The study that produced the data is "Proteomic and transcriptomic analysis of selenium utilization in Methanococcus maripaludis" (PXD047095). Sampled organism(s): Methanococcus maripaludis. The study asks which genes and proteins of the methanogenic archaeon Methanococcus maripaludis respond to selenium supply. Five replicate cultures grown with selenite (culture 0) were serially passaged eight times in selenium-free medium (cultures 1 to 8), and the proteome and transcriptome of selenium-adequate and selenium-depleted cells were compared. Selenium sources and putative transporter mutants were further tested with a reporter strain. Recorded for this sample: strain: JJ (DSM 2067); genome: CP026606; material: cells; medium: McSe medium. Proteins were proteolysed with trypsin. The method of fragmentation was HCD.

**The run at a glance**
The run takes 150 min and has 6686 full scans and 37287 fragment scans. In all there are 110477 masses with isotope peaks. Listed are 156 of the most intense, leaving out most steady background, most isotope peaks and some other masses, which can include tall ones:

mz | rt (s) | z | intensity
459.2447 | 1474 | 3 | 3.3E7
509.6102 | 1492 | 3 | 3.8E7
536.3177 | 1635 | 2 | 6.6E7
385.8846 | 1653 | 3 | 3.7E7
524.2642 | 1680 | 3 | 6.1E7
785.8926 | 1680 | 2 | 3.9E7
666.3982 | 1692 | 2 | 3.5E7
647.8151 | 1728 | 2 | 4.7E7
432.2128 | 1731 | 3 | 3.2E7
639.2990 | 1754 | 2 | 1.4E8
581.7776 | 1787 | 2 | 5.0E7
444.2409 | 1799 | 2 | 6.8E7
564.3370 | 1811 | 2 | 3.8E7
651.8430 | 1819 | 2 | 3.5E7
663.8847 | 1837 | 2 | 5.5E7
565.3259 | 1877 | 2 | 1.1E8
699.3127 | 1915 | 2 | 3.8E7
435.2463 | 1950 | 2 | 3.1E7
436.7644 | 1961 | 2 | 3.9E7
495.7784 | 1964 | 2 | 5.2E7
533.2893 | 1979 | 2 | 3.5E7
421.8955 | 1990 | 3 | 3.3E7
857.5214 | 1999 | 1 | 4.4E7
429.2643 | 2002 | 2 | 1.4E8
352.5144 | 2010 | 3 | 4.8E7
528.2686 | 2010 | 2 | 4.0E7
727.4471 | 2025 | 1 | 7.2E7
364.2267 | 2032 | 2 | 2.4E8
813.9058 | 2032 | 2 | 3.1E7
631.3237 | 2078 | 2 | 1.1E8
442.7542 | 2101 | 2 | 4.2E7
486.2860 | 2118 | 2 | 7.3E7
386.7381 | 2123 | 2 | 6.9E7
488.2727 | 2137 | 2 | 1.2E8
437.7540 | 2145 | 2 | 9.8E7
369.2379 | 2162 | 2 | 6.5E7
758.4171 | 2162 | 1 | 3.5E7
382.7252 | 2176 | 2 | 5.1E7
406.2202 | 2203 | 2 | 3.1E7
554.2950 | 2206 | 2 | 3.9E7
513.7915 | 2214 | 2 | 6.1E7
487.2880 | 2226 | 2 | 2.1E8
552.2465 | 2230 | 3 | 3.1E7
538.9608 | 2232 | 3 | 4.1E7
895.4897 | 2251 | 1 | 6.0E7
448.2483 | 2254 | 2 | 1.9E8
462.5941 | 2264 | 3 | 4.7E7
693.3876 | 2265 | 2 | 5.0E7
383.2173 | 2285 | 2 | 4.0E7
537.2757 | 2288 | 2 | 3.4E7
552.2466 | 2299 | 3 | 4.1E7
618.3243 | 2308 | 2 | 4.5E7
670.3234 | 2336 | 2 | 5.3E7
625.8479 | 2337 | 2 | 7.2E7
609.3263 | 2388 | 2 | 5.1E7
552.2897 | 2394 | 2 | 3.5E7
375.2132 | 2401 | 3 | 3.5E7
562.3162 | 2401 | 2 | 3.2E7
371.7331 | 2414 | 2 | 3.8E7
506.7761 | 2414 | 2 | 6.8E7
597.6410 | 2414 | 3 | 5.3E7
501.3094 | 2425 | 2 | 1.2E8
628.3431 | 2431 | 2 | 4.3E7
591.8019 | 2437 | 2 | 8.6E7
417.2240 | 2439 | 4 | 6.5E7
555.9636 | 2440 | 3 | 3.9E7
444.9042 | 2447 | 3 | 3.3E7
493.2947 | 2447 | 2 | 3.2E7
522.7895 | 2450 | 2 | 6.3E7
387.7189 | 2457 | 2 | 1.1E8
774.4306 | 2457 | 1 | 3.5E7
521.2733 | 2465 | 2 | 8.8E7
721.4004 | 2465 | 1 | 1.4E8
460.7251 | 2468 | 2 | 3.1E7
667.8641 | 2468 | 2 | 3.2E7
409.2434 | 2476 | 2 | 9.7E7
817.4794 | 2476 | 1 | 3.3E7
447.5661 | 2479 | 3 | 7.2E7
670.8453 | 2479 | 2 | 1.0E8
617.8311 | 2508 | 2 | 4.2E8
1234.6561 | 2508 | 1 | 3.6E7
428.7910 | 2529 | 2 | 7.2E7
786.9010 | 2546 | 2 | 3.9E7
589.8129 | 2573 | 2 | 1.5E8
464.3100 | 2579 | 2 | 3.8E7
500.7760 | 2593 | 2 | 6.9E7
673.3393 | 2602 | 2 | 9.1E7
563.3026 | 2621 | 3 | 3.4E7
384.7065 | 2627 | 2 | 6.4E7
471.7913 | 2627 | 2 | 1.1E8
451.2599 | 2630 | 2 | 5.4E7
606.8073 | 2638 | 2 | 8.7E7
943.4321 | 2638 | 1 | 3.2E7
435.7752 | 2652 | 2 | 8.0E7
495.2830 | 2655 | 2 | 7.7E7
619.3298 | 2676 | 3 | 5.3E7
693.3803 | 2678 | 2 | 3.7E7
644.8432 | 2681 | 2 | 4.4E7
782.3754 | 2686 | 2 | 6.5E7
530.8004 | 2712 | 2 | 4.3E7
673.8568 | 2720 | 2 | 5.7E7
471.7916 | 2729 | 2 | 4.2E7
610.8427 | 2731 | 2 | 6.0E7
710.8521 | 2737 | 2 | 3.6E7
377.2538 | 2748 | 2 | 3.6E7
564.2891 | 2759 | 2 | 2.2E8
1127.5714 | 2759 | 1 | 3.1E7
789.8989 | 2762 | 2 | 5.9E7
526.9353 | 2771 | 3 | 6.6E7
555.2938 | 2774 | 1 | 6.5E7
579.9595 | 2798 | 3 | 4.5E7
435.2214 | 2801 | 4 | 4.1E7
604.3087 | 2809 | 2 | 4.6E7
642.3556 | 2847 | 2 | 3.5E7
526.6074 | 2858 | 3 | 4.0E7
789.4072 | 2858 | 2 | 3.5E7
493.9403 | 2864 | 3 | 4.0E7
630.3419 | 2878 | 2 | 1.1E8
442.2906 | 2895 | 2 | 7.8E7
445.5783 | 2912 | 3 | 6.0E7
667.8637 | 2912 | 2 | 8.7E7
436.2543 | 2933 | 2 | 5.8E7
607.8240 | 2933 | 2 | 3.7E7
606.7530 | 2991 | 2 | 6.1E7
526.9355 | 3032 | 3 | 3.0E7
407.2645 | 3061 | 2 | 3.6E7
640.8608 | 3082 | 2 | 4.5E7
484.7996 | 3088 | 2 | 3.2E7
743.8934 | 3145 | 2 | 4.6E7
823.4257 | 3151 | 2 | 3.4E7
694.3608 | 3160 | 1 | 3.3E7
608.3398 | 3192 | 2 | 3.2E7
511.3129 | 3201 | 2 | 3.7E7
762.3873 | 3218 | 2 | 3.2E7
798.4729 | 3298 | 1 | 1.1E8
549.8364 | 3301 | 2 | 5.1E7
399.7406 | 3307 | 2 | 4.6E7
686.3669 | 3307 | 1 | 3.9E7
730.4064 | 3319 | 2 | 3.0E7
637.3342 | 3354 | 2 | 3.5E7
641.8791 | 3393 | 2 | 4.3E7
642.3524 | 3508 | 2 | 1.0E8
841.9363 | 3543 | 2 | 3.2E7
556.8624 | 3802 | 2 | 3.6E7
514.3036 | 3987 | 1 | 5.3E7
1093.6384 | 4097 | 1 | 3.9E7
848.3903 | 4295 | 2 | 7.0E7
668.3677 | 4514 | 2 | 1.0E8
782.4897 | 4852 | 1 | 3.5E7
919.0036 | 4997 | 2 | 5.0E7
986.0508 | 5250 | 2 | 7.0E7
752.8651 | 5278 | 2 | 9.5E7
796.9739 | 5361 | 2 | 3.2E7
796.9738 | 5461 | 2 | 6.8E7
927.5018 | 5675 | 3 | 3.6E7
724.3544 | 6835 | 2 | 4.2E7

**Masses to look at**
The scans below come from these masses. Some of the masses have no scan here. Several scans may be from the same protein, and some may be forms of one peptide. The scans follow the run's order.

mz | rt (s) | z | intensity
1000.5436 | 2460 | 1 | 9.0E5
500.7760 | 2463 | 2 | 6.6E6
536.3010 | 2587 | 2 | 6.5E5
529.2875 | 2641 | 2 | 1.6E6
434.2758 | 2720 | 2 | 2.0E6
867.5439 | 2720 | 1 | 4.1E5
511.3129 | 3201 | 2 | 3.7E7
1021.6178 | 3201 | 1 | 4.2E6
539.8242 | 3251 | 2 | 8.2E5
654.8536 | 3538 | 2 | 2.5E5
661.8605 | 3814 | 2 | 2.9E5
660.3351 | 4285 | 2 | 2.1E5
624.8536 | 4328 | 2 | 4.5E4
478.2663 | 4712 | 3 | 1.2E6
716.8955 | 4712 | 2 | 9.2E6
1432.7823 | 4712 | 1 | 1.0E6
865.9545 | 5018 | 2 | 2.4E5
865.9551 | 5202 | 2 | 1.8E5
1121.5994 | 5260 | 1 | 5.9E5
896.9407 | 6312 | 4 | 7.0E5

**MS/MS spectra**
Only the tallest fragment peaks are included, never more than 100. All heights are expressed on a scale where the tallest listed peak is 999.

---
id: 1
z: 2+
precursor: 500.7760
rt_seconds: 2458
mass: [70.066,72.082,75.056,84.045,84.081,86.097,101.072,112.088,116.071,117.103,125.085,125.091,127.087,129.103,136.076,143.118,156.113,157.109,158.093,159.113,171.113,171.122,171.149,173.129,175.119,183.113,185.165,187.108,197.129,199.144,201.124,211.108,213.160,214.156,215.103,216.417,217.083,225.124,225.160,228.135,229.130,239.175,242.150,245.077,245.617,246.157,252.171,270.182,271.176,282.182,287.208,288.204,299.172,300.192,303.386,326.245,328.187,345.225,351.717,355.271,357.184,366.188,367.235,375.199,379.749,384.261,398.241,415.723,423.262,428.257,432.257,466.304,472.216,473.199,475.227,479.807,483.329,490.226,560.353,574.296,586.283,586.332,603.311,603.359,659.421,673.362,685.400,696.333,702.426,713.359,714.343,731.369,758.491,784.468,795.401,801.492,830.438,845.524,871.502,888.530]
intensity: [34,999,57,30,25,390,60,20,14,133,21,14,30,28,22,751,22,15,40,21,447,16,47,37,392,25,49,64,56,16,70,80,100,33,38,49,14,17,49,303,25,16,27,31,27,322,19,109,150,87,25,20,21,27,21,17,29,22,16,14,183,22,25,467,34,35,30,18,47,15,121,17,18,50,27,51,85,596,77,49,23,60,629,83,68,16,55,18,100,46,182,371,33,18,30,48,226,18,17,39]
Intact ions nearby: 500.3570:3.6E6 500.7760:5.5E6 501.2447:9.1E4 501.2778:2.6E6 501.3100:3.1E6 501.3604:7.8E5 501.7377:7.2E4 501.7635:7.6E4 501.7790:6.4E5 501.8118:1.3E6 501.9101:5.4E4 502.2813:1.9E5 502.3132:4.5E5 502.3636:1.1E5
Plausible peptides: {"GIVQLDEAR": "99%"}
Protein: Elongation factor 2 (fusA, Q6LXI2)
Peak identities: y1+ 175.119, y2+ 246.157, y3+ 375.199, y4+ 490.226, y4++ 245.617, y5+ 603.311, y6+ 731.369, y6++ 366.188, y7+ 830.438, y7++ 415.723, b2+ 171.113, b3+ 270.182, b4+ 398.241, y1-H2O+ 157.109, y1-NH3+ 158.093, y2-NH3+ 229.130, y4-H2O+ 472.216, y4-NH3+ 473.199, y5-NH3+ 586.283, y6-H2O+ 713.359, y6-NH3+ 714.343, b3-H2O+ 252.171, a2+ 143.118, int IV-CO 185.165, int IV 213.160, int QL-CO 214.156, int DE-CO 217.083, int VQ 228.135, int QL 242.150, int DE 245.077, immonium V 72.082, immonium E-H2O 84.045, immonium L/I 86.097, immonium Q 101.072, immonium R-NH3 112.088

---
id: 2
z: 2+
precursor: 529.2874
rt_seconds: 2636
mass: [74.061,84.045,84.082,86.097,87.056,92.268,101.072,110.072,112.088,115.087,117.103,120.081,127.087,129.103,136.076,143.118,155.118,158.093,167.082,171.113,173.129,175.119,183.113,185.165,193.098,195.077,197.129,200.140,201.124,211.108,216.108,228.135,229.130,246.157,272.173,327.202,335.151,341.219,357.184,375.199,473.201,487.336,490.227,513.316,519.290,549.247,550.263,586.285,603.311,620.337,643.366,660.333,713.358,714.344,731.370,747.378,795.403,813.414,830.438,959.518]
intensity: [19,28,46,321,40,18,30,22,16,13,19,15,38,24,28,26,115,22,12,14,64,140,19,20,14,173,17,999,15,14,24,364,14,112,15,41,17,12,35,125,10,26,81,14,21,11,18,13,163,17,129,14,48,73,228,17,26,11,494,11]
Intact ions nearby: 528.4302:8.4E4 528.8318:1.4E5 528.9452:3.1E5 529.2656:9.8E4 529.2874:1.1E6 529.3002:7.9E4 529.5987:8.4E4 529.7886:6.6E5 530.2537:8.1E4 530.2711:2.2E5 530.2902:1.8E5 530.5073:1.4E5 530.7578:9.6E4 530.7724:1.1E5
Against scan 1, the neutral mass is about 57.02 Da heavier. Recurring here: scan 1's y1+, y2+, y3+, y4+, y5+, y6+ and y7+. Shifted by that mass: that scan's b2+ to 228.135, b3+ to 327.202.
Plausible peptides: {"(+57.02)-GIVQLDEAR": "70%"}
Protein: Elongation factor 2 (fusA, Q6LXI2), if the peptide is right
Peak identities: y1+ 175.119, y2+ 246.157, y3+ 375.199, y4+ 490.227, y5+ 603.311, y6+ 731.370, y7+ 830.438, b2+ 228.135, b3+ 327.202, y1-NH3+ 158.093, y2-NH3+ 229.130, y4-NH3+ 473.201, y5-NH3+ 586.285, y6-H2O+ 713.358, y6-NH3+ 714.344, y7-NH3+ 813.414, a1+ 87.056, a2+ 200.140, int IVQ 341.219, immonium E-H2O 84.045, immonium L/I 86.097, immonium Q 101.072, immonium R-NH3 112.088

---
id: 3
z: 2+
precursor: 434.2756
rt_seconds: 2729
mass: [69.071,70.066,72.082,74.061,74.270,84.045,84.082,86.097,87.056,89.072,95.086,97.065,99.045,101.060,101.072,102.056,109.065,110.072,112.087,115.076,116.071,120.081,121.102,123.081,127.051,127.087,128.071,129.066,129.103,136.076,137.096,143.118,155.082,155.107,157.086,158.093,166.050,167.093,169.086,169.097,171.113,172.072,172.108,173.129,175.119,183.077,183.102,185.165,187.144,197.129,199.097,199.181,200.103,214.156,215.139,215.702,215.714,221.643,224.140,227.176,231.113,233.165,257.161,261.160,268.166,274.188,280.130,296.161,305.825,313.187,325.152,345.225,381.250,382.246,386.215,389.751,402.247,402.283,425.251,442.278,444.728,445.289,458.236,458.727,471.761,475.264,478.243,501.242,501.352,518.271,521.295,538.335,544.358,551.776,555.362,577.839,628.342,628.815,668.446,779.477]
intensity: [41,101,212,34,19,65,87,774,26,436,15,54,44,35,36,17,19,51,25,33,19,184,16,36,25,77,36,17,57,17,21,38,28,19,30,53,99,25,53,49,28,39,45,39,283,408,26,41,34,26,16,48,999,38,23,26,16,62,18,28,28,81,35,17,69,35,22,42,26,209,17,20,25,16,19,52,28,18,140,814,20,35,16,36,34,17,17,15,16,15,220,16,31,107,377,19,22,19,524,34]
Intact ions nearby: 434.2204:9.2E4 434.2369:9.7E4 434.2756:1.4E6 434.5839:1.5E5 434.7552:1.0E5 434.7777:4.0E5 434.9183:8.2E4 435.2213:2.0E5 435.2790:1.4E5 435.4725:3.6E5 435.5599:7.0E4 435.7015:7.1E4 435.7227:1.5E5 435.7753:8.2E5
Plausible peptides: {"AQIIPAVR": "99%"}
Protein: Elongation factor 2 (fusA, Q6LXI2)
Peak identities: y1+ 175.119, y2+ 274.188, y3+ 345.225, y4+ 442.278, y4++ 221.643, y5+ 555.362, y6+ 668.446, b2+ 200.103, b3+ 313.187, y1-NH3+ 158.093, y2-NH3+ 257.161, y4-NH3+ 425.251, y5-NH3+ 538.335, y7-NH3+ 779.477, b2-NH3+ 183.077, b3-NH3+ 296.161, a2+ 172.108, int AV-CO 143.118, int PA 169.097, int AV 171.113, int II-CO 199.181, int II 227.176, int PAV 268.166, int IPAV 381.250, immonium P 70.066, immonium V 72.082, immonium Q-NH3 84.045, immonium L/I 86.097, immonium Q 101.072, immonium R-NH3 112.087

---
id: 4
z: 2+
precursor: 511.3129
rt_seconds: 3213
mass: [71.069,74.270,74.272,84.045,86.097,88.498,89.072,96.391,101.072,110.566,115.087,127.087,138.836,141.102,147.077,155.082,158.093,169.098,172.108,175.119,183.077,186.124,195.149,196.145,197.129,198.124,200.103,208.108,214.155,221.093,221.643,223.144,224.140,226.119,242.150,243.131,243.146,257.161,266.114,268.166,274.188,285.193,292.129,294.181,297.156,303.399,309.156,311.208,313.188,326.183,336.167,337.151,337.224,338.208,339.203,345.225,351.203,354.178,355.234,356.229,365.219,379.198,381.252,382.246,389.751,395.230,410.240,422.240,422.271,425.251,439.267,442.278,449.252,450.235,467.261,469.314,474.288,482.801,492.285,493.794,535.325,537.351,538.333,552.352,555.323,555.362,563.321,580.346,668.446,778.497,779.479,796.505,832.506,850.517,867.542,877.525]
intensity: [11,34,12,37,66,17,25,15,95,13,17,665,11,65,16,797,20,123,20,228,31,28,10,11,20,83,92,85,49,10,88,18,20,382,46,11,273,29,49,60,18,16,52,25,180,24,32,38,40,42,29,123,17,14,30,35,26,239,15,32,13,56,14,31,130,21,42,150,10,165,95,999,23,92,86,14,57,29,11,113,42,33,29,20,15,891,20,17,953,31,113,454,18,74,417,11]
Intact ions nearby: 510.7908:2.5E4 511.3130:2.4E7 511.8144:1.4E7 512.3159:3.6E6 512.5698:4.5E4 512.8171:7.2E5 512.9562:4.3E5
Relative to scan 3, this peptide measures about 154.07 Da heavier. Shared peaks include that scan's y1+, y2+, y3+, y4+, y5+ and y6+. Shifted by that mass: that scan's b2+ to 354.178 (b4+ here), b3+ to 467.261 (b5+ here).
Plausible peptides: {"GPAQIIPAVR": "99%"}
Protein: Elongation factor 2 (fusA, Q6LXI2)
Peak identities: y1+ 175.119, y2+ 274.188, y3+ 345.225, y4+ 442.278, y5+ 555.362, y6+ 668.446, y7+ 796.505, y8+ 867.542, y9++ 482.801, b2+ 155.082, b3+ 226.119, b4+ 354.178, b5+ 467.261, b6+ 580.346, y1-NH3+ 158.093, y2-NH3+ 257.161, y4-NH3+ 425.251, y5-NH3+ 538.333, y7-NH3+ 779.479, y8-NH3+ 850.517, y9-NH3++ 474.288, b3-H2O+ 208.108, b4-H2O+ 336.167, b4-NH3+ 337.151, b5-H2O+ 449.252, b5-NH3+ 450.235, b6-NH3+ 563.321, a2+ 127.087, a3+ 198.124, a4+ 326.183, a5+ 439.267, a6+ 552.352, int PA-CO 141.102, int PA 169.098, int AQ-CO 172.108, int AQ 200.103, int QI-CO 214.155, int QI 242.150, int PAV 268.166, int PAQ 297.156, int AQI 313.188, int QII 355.234, int IPAV 381.252, int PAQI 410.240, immonium Q-NH3 84.045, immonium L/I 86.097, immonium Q 101.072

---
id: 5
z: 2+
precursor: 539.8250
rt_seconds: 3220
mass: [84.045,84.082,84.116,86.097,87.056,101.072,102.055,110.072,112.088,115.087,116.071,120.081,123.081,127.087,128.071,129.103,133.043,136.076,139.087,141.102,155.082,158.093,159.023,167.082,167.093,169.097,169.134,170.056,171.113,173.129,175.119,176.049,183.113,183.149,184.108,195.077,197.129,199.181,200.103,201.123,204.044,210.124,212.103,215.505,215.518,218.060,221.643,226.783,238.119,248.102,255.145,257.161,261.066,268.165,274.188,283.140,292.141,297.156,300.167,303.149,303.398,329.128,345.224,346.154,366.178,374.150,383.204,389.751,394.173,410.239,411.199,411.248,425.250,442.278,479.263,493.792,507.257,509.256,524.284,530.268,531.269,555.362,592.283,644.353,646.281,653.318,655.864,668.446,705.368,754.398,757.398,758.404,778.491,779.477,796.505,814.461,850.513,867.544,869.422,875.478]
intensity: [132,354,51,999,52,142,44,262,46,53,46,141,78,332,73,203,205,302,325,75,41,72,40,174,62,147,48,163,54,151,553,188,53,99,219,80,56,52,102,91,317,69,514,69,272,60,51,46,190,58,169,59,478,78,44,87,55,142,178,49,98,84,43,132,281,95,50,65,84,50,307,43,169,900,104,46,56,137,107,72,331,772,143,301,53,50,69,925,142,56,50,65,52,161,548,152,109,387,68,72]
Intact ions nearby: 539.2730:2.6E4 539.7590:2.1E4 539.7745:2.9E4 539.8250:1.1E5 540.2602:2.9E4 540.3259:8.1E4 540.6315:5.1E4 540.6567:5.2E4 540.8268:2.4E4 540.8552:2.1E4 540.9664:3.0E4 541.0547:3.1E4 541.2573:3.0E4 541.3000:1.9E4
Compared with scan 4, this peptide measures about 57.02 Da heavier. Recurring here: that scan's y1+, y2+, y3+, y4+, y5+, y6+, y7+ and y8+. Shifted by that mass: scan 4's b2+ to 212.103, b3+ to 283.140, b4+ to 411.199, b5+ to 524.284.
Plausible peptides: {"(+57.02)-GPAQIIPAVR": "50%"}
Protein: Elongation factor 2 (fusA, Q6LXI2), if the peptide is right
Peak identities: y1+ 175.119, y2+ 274.188, y3+ 345.224, y4+ 442.278, y5+ 555.362, y6+ 668.446, y7+ 796.505, y8+ 867.544, b2+ 212.103, b3+ 283.140, b4+ 411.199, b5+ 524.284, y1-NH3+ 158.093, y2-NH3+ 257.161, y4-NH3+ 425.250, y7-NH3+ 779.477, y8-NH3+ 850.513, b4-NH3+ 394.173, b5-NH3+ 507.257, a1+ 87.056, a2+ 184.108, a3+ 255.145, a4+ 383.204, int PA-CO 141.102, int PA 169.097, int AV 171.113, int AQ 200.103, int PAV 268.165, int PAQ 297.156, int PAQI 410.239, immonium Q-NH3 84.045, immonium L/I 86.097, immonium Q 101.072, immonium R-NH3 112.088

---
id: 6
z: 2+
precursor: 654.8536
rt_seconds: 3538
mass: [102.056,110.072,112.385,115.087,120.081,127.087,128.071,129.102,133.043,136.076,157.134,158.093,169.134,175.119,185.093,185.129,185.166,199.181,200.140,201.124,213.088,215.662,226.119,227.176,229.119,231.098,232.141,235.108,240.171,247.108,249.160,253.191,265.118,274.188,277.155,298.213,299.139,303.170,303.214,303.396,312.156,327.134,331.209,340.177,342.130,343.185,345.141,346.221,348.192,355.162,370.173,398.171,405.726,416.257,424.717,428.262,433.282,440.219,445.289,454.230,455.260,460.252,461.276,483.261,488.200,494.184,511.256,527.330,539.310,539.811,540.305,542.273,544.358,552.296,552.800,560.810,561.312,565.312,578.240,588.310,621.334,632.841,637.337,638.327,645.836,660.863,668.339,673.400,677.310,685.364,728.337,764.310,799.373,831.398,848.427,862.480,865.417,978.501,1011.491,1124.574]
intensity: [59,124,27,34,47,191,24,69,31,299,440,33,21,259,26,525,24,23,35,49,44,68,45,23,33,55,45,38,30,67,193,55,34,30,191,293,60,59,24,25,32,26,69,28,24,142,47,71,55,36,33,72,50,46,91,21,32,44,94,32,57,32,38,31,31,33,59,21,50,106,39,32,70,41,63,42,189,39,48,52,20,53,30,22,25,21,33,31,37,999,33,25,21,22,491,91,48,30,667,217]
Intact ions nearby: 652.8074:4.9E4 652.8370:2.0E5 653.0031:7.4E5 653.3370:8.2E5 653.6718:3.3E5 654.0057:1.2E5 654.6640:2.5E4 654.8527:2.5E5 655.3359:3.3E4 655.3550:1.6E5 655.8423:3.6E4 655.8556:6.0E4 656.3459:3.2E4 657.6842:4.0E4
Plausible peptides: {"AIIYYPQEVGR": "99%"}
Protein: Peroxiredoxin (MMP1174, Q6LY19)
Peak identities: y1+ 175.119, y2+ 232.141, y3+ 331.209, y4+ 460.252, y5+ 588.310, y6+ 685.364, y6++ 343.185, y7+ 848.427, y7++ 424.717, y8+ 1011.491, y9+ 1124.574, b2+ 185.129, b3+ 298.213, b4+ 461.276, b8+ 978.501, y1-NH3+ 158.093, y6-NH3+ 668.339, y7-NH3+ 831.398, a2+ 157.134, a4+ 433.282, int II-CO 199.181, int EV-CO 201.124, int PQ 226.119, int II 227.176, int EV 229.119, int IY-CO 249.160, int IY 277.155, int YY-CO 299.139, int YY 327.134, int PQE 355.162, int IYY 440.219, int PQEV 454.230, int PQEVG 511.256, immonium E 102.056, immonium Y 136.076

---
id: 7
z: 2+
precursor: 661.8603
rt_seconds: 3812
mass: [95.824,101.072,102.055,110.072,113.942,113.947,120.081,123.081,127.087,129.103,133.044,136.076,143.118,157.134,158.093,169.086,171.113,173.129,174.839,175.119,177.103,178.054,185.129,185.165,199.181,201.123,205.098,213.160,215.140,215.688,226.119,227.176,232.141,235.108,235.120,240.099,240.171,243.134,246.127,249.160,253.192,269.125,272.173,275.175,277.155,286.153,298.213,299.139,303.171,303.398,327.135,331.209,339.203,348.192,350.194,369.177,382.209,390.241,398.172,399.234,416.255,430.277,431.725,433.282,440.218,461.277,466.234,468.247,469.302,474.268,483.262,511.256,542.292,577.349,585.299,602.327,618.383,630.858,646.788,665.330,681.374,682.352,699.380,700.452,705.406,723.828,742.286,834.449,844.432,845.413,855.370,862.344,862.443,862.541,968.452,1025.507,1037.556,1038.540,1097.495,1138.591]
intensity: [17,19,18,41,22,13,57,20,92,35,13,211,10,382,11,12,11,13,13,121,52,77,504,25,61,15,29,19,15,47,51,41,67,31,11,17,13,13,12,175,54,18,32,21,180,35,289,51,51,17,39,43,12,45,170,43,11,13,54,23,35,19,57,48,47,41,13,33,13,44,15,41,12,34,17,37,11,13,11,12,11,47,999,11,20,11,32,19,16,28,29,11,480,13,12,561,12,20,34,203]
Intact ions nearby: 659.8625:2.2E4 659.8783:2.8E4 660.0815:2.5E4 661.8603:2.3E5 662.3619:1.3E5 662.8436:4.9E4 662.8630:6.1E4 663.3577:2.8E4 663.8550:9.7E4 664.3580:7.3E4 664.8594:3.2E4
Against scan 6, this peptide measures about 14.01 Da heavier. The peaks in common include scan 6's b2+, b3+, b4+, y1+, y2+ and y3+. Moved by the same mass, divided by the ion's charge: that scan's y4+ to 474.268, y5+ to 602.327, y6+ to 699.380, y6++ to 350.194, y7+ to 862.443.
Plausible peptides: {"AIIYYPQE(+14.02)VGR": "90%"}
Protein: Peroxiredoxin (MMP1174, Q6LY19)
Peak identities: y1+ 175.119, y2+ 232.141, y3+ 331.209, y4+ 474.268, y5+ 602.327, y6+ 699.380, y6++ 350.194, y7+ 862.443, y7++ 431.725, y8+ 1025.507, y9+ 1138.591, b2+ 185.129, b3+ 298.213, b4+ 461.277, y1-NH3+ 158.093, y5-NH3+ 585.299, y6-H2O+ 681.374, y6-NH3+ 682.352, y7-H2O+ 844.432, y7-NH3+ 845.413, a2+ 157.134, a4+ 433.282, int II-CO 199.181, int E(+14.02)V-CO 215.140, int PQ 226.119, int II 227.176, int E(+14.02)V 243.134, int IY-CO 249.160, int IY 277.155, int YY-CO 299.139, int YY 327.135, int PQE(+14.02) 369.177, int IIY 390.241, int IYY 440.218, int PQE(+14.02)V 468.247, immonium Q 101.072, immonium Y 136.076

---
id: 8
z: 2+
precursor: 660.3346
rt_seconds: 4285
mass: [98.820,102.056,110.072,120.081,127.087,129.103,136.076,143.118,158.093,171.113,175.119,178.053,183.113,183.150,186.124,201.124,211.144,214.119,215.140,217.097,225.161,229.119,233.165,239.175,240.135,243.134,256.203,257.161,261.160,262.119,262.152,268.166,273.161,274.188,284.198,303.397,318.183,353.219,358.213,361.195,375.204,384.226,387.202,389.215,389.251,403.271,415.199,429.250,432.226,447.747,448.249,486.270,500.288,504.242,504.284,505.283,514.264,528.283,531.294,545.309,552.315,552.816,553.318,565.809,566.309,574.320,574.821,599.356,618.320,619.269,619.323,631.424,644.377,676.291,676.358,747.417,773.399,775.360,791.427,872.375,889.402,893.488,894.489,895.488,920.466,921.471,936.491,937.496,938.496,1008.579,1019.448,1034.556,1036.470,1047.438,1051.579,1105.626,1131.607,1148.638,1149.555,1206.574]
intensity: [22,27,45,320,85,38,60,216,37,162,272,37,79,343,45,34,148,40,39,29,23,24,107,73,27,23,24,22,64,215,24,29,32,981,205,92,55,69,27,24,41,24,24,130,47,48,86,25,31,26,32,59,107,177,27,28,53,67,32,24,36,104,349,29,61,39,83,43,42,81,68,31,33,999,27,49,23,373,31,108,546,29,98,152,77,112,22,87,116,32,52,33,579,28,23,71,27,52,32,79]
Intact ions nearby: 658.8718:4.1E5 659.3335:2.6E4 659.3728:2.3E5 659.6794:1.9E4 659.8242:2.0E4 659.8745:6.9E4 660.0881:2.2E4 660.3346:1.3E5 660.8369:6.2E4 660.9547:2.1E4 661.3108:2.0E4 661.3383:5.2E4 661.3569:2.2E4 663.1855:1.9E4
Plausible peptides: {"LGIFNVGDDDVR": "99%"}
Protein: DUF357 domain-containing protein (H0S71_04265, A0A7J9P3T9)
Peak identities: y1+ 175.119, y2+ 274.188, y3+ 389.215, y4+ 504.242, y5+ 619.269, y6+ 676.291, y7+ 775.360, y8+ 889.402, y9+ 1036.470, y10+ 1149.555, y11+ 1206.574, b2+ 171.113, b3+ 284.198, b5+ 545.309, b6+ 644.377, y1-NH3+ 158.093, y2-NH3+ 257.161, y8-NH3+ 872.375, y9-NH3+ 1019.448, b5-NH3+ 528.283, a2+ 143.118, a3+ 256.203, int NV-CO 186.124, int NV 214.119, int IF-CO 233.165, int IF 261.160, int FN 262.119, int GIF 318.183, int IFN 375.204, int GIFN 432.226, immonium F 120.081

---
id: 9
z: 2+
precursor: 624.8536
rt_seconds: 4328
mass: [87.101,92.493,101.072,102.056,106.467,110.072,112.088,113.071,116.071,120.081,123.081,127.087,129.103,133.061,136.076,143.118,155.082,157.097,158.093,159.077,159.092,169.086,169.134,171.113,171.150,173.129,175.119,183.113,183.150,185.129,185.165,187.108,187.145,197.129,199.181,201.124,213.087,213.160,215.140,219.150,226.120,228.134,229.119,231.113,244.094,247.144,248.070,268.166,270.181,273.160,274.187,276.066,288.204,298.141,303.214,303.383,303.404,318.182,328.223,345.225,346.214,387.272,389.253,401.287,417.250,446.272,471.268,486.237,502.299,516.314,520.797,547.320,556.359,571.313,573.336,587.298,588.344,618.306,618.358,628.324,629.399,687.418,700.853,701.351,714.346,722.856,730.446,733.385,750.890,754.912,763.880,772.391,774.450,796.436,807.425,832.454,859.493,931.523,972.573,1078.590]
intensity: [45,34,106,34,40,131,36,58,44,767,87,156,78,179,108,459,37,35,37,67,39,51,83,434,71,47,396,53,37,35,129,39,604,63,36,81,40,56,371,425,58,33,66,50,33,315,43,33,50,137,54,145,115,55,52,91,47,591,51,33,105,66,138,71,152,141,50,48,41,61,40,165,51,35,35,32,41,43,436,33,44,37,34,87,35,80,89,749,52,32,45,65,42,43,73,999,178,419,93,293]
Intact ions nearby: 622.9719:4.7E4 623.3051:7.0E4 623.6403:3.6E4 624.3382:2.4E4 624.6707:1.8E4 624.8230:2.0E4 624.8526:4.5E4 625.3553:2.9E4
Plausible peptides: {"AVFVVDATGTIR": "99%"}
Protein: Peroxiredoxin (MMP1174, Q6LY19)
Peak identities: y1+ 175.119, y2+ 288.204, y3+ 389.253, y4+ 446.272, y5+ 547.320, y6+ 618.358, y7+ 733.385, y8+ 832.454, y9+ 931.523, y10+ 1078.590, b2+ 171.113, b3+ 318.182, b4+ 417.250, b5+ 516.314, y1-NH3+ 158.093, a2+ 143.118, int TG 159.077, int TI-CO 187.145, int TI-H2O 197.129, int TI 215.140, int VF-CO 219.150, int VF 247.144, int VFV 346.214, immonium R-NH3 112.088, immonium F 120.081
Probably mixed in: DC(+57.02)IETLDIIR/2 at m/z 624.32, with b2+ 276.066, y3+ 401.287, y5+ 629.399, y6+ 730.446, y7+ 859.493, y8+ 972.573

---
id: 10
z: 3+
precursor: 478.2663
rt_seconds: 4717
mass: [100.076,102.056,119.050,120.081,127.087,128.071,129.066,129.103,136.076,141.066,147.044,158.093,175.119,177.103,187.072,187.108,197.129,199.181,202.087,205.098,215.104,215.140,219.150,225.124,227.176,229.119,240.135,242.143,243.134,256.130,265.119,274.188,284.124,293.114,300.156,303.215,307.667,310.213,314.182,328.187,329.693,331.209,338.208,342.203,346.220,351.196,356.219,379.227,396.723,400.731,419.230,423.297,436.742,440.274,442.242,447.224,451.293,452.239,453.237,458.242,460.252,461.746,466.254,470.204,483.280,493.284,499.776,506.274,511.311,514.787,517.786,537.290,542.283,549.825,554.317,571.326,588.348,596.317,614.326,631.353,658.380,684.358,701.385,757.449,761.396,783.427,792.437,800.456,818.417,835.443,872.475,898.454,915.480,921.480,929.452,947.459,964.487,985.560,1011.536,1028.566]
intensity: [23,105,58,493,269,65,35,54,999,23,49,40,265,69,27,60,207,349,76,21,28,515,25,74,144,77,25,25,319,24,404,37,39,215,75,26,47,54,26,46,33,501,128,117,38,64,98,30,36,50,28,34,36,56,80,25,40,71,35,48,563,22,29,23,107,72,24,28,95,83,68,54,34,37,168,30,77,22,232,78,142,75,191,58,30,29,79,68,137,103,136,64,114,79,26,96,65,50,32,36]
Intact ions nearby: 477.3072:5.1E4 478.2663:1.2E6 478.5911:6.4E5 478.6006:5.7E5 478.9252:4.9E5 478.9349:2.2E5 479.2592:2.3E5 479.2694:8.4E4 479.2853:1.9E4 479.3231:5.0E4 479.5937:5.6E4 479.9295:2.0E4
Plausible peptides: {"ELIIEGFK(+43.01)EGVR": "90%"}
Protein: Elongation factor 2 (fusA, Q6LXI2)
Peak identities: y1+ 175.119, y2+ 274.188, y3+ 331.209, y4+ 460.252, y5+ 631.353, y7+ 835.443, y8+ 964.487, b2+ 243.134, b3+ 356.219, y1-NH3+ 158.093, y3-NH3+ 314.182, y4-H2O+ 442.242, y5-NH3+ 614.326, y5-NH3++ 307.667, y6-NH3+ 761.396, y7-NH3+ 818.417, y8-NH3+ 947.459, b2-H2O+ 225.124, b3-H2O+ 338.208, b4-H2O+ 451.293, a1+ 102.056, a2+ 215.140, int IEG 300.156, int IEGF 447.224, immonium F 120.081

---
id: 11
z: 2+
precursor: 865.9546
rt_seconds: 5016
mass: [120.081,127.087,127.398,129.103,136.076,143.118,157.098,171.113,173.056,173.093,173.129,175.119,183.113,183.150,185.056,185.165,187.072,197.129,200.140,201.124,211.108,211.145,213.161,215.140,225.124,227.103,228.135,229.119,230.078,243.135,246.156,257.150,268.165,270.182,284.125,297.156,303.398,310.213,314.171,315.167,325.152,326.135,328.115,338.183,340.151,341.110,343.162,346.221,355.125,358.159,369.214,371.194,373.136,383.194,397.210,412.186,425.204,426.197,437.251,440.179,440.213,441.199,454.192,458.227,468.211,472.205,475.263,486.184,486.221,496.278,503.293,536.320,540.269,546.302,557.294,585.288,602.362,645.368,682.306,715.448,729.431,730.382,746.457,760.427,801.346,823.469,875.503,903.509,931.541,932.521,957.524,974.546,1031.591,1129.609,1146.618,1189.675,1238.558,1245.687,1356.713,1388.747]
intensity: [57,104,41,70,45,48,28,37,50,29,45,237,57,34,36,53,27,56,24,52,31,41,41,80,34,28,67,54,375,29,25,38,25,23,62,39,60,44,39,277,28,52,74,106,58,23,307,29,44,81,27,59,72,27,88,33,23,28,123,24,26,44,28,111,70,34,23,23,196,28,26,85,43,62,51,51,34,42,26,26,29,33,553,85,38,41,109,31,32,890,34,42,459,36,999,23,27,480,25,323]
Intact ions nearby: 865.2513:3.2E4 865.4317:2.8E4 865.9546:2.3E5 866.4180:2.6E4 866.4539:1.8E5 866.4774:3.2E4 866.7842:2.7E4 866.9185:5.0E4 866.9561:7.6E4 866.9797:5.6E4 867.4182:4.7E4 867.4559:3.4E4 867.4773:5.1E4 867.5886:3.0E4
Plausible peptides: {"DGGIE(+14.02)VDVGEPIVVYR": "90%"}
Protein: Elongation factor 2 (fusA, Q6LXI2)
Peak identities: y1+ 175.119, y2+ 338.183, y3+ 437.251, y4+ 536.320, y6+ 746.457, y7+ 875.503, y8+ 932.521, y9+ 1031.591, y10+ 1146.618, y11+ 1245.687, y12+ 1388.747, b2+ 173.056, b3+ 230.078, b4+ 343.162, b5+ 486.221, b6+ 585.288, y6-NH3+ 729.431, b4-H2O+ 325.152, b5-H2O+ 468.211, b7-H2O+ 682.306, a4+ 315.167, a5+ 458.227, a6+ 557.294, int VG-CO 129.103, int GI-CO 143.118, int VG 157.098, int GI 171.113, int PI-CO 183.150, int IV-CO 185.165, int GE 187.072, int PI 211.145, int IV 213.161, int E(+14.02)V-CO 215.140, int E(+14.02)V-H2O 225.124, int EP 227.103, int GGI 228.135, int E(+14.02)V 243.135, int IE(+14.02) 257.150, int GEP 284.125, int PIV 310.213, int GIE(+14.02) 314.171, int E(+14.02)VD-H2O 340.151, int E(+14.02)VD 358.159, int GGIE(+14.02) 371.194, int VGEP 383.194, int GEPI 397.210, immonium Y 136.076

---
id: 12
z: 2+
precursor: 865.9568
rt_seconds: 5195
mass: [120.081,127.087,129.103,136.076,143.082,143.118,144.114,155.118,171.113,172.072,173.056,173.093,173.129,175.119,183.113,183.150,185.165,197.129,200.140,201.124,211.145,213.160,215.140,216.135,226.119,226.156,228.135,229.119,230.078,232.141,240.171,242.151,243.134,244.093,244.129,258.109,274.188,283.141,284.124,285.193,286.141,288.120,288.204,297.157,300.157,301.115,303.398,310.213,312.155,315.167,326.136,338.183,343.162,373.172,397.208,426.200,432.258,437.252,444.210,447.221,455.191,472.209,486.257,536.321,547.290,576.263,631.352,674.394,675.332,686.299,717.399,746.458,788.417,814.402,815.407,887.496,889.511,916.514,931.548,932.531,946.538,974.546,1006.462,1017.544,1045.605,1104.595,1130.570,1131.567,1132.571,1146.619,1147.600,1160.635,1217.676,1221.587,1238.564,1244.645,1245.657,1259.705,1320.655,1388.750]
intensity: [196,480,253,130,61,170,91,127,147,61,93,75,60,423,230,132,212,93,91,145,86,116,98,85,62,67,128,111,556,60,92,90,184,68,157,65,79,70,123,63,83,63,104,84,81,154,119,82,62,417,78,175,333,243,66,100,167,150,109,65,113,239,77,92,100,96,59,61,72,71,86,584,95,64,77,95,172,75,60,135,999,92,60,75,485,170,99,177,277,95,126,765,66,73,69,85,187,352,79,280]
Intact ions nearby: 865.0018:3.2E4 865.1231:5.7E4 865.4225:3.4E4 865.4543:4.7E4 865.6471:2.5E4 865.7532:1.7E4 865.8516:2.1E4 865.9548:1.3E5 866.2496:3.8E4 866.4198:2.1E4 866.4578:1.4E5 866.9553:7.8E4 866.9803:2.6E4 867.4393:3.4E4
The same precursor as scan 11, but 3 min later. A modification may sit on another residue here, which would move the fragments between the two sites. The peaks in common include scan 11's b3+, b4+, y1+, y2+, y3+, y4+, y6+ and y12+.
Plausible peptides: {"DGGIEVDVGE(+14.02)PIVVYR": "90%"}
Protein: Elongation factor 2 (fusA, Q6LXI2)
Peak identities: y1+ 175.119, y2+ 338.183, y3+ 437.252, y4+ 536.321, y6+ 746.458, y7+ 889.511, y8+ 946.538, y9+ 1045.605, y10+ 1160.635, y11+ 1259.705, y12+ 1388.750, b2+ 173.056, b3+ 230.078, b4+ 343.162, b5+ 472.209, b7+ 686.299, a4+ 315.167, a5+ 444.210, int GGI 228.135, int GIE 300.157, int PIV 310.213, int VGE(+14.02)P 397.208, immonium Y 136.076

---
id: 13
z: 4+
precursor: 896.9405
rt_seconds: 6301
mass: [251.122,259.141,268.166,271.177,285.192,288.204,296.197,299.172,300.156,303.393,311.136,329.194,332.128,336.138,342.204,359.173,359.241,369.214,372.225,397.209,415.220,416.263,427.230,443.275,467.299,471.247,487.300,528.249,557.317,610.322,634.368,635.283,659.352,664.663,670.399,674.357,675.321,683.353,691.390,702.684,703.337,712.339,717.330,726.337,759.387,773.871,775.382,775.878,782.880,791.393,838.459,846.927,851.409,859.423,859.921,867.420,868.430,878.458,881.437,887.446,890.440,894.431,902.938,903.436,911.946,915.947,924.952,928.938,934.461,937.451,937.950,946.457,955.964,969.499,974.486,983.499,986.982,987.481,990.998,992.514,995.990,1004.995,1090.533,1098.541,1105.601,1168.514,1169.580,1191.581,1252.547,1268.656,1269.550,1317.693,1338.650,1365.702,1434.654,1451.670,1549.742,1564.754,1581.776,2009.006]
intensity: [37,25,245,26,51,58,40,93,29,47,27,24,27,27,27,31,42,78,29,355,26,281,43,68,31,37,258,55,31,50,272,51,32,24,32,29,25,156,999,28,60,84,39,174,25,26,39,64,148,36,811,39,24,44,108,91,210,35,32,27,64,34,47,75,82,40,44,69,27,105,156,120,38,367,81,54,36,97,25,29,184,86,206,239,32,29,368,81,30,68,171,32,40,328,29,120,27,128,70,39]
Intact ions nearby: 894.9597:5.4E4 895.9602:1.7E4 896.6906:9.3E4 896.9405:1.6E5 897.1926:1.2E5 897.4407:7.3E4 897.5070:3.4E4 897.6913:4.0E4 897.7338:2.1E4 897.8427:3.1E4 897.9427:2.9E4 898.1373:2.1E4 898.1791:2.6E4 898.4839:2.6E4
Plausible peptides: {"R(+0.98)GQ(+0.98)ILDMEQEGDMSIIKSSVPVAEMFGFAGAIR": "30%", "RGQ(+0.98)ILDMEQ(+0.98)EGDMSIIKSSVPVAEMFGFAGAIR": "20%", "RGQ(+0.98)ILDMEQEGDMSIIKSSVPVAEMFGFAGAIR at M+1": "10%", "R(+0.98)GQILDMEQ(+0.98)EGDMSIIKSSVPVAEMFGFAGAIR": "10%"}
Protein: Elongation factor 2 (fusA, Q6LXI2), if the peptide is right
Peak identities for the leading candidate: y2+ 288.204, y3+ 359.241, y4+ 416.263, y5+ 487.300, y6+ 634.368, y7+ 691.390, y8+ 838.459, y9+ 969.499, y10+ 1098.541, y11+ 1169.580, y12+ 1268.656, y13+ 1365.702, y13++ 683.353, y29++ 1564.754, b28++ 1549.742, y2-NH3+ 271.177, y7-NH3+ 674.357, b9-H2O++ 528.249, int PVA 268.166, int VPV 296.197, int GQ(+0.98)I 300.156, int AEM 332.128, int MFG 336.138, int ILD 342.204, int PVAE 397.209, int Q(+0.98)ILD 471.247, int PVAEMF 675.321

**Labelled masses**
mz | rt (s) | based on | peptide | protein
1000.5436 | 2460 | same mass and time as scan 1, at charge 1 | GIVQLDEAR | fusA
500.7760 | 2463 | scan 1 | GIVQLDEAR | fusA
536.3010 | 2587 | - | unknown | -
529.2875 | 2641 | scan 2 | (+57.02)-GIVQLDEAR (uncertain) | fusA, if the peptide is right
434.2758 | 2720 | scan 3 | AQIIPAVR | fusA
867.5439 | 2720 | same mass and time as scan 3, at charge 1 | AQIIPAVR | fusA
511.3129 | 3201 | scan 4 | GPAQIIPAVR | fusA
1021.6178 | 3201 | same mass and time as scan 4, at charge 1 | GPAQIIPAVR | fusA
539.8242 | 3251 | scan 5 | (+57.02)-GPAQIIPAVR (uncertain) | fusA, if the peptide is right
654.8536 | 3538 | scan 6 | AIIYYPQEVGR | MMP1174
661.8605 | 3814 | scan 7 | AIIYYPQE(+14.02)VGR | MMP1174
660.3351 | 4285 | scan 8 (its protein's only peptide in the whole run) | LGIFNVGDDDVR | DUF357 domain-containing protein (A0A7J9P3T9) (rests on one peptide)
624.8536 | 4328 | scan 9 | AVFVVDATGTIR | MMP1174
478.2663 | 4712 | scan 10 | ELIIEGFK(+43.01)EGVR | fusA
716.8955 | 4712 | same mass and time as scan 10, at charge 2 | ELIIEGFK(+43.01)EGVR | fusA
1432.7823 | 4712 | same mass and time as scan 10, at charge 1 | ELIIEGFK(+43.01)EGVR | fusA
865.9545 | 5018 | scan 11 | DGGIE(+14.02)VDVGEPIVVYR | fusA
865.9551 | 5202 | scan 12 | DGGIEVDVGE(+14.02)PIVVYR | fusA
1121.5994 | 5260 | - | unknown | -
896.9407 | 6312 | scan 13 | R(+0.98)GQ(+0.98)ILDMEQEGDMSIIKSSVPVAEMFGFAGAIR (only a guess) | fusA, if the peptide is right

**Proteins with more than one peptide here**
- Scans 1, 3, 4, 10, 11 and 12: 5 peptides of Elongation factor 2 (fusA, Q6LXI2). These scans cover residues 455-470, 556-576 and 605-614 of its 727 residues. Scans 2, 5 and 13 may belong here too.
- Scans 6, 7 and 9: 2 peptides of Peroxiredoxin (MMP1174, Q6LY19). These scans cover residues 123-145 of its 217 residues.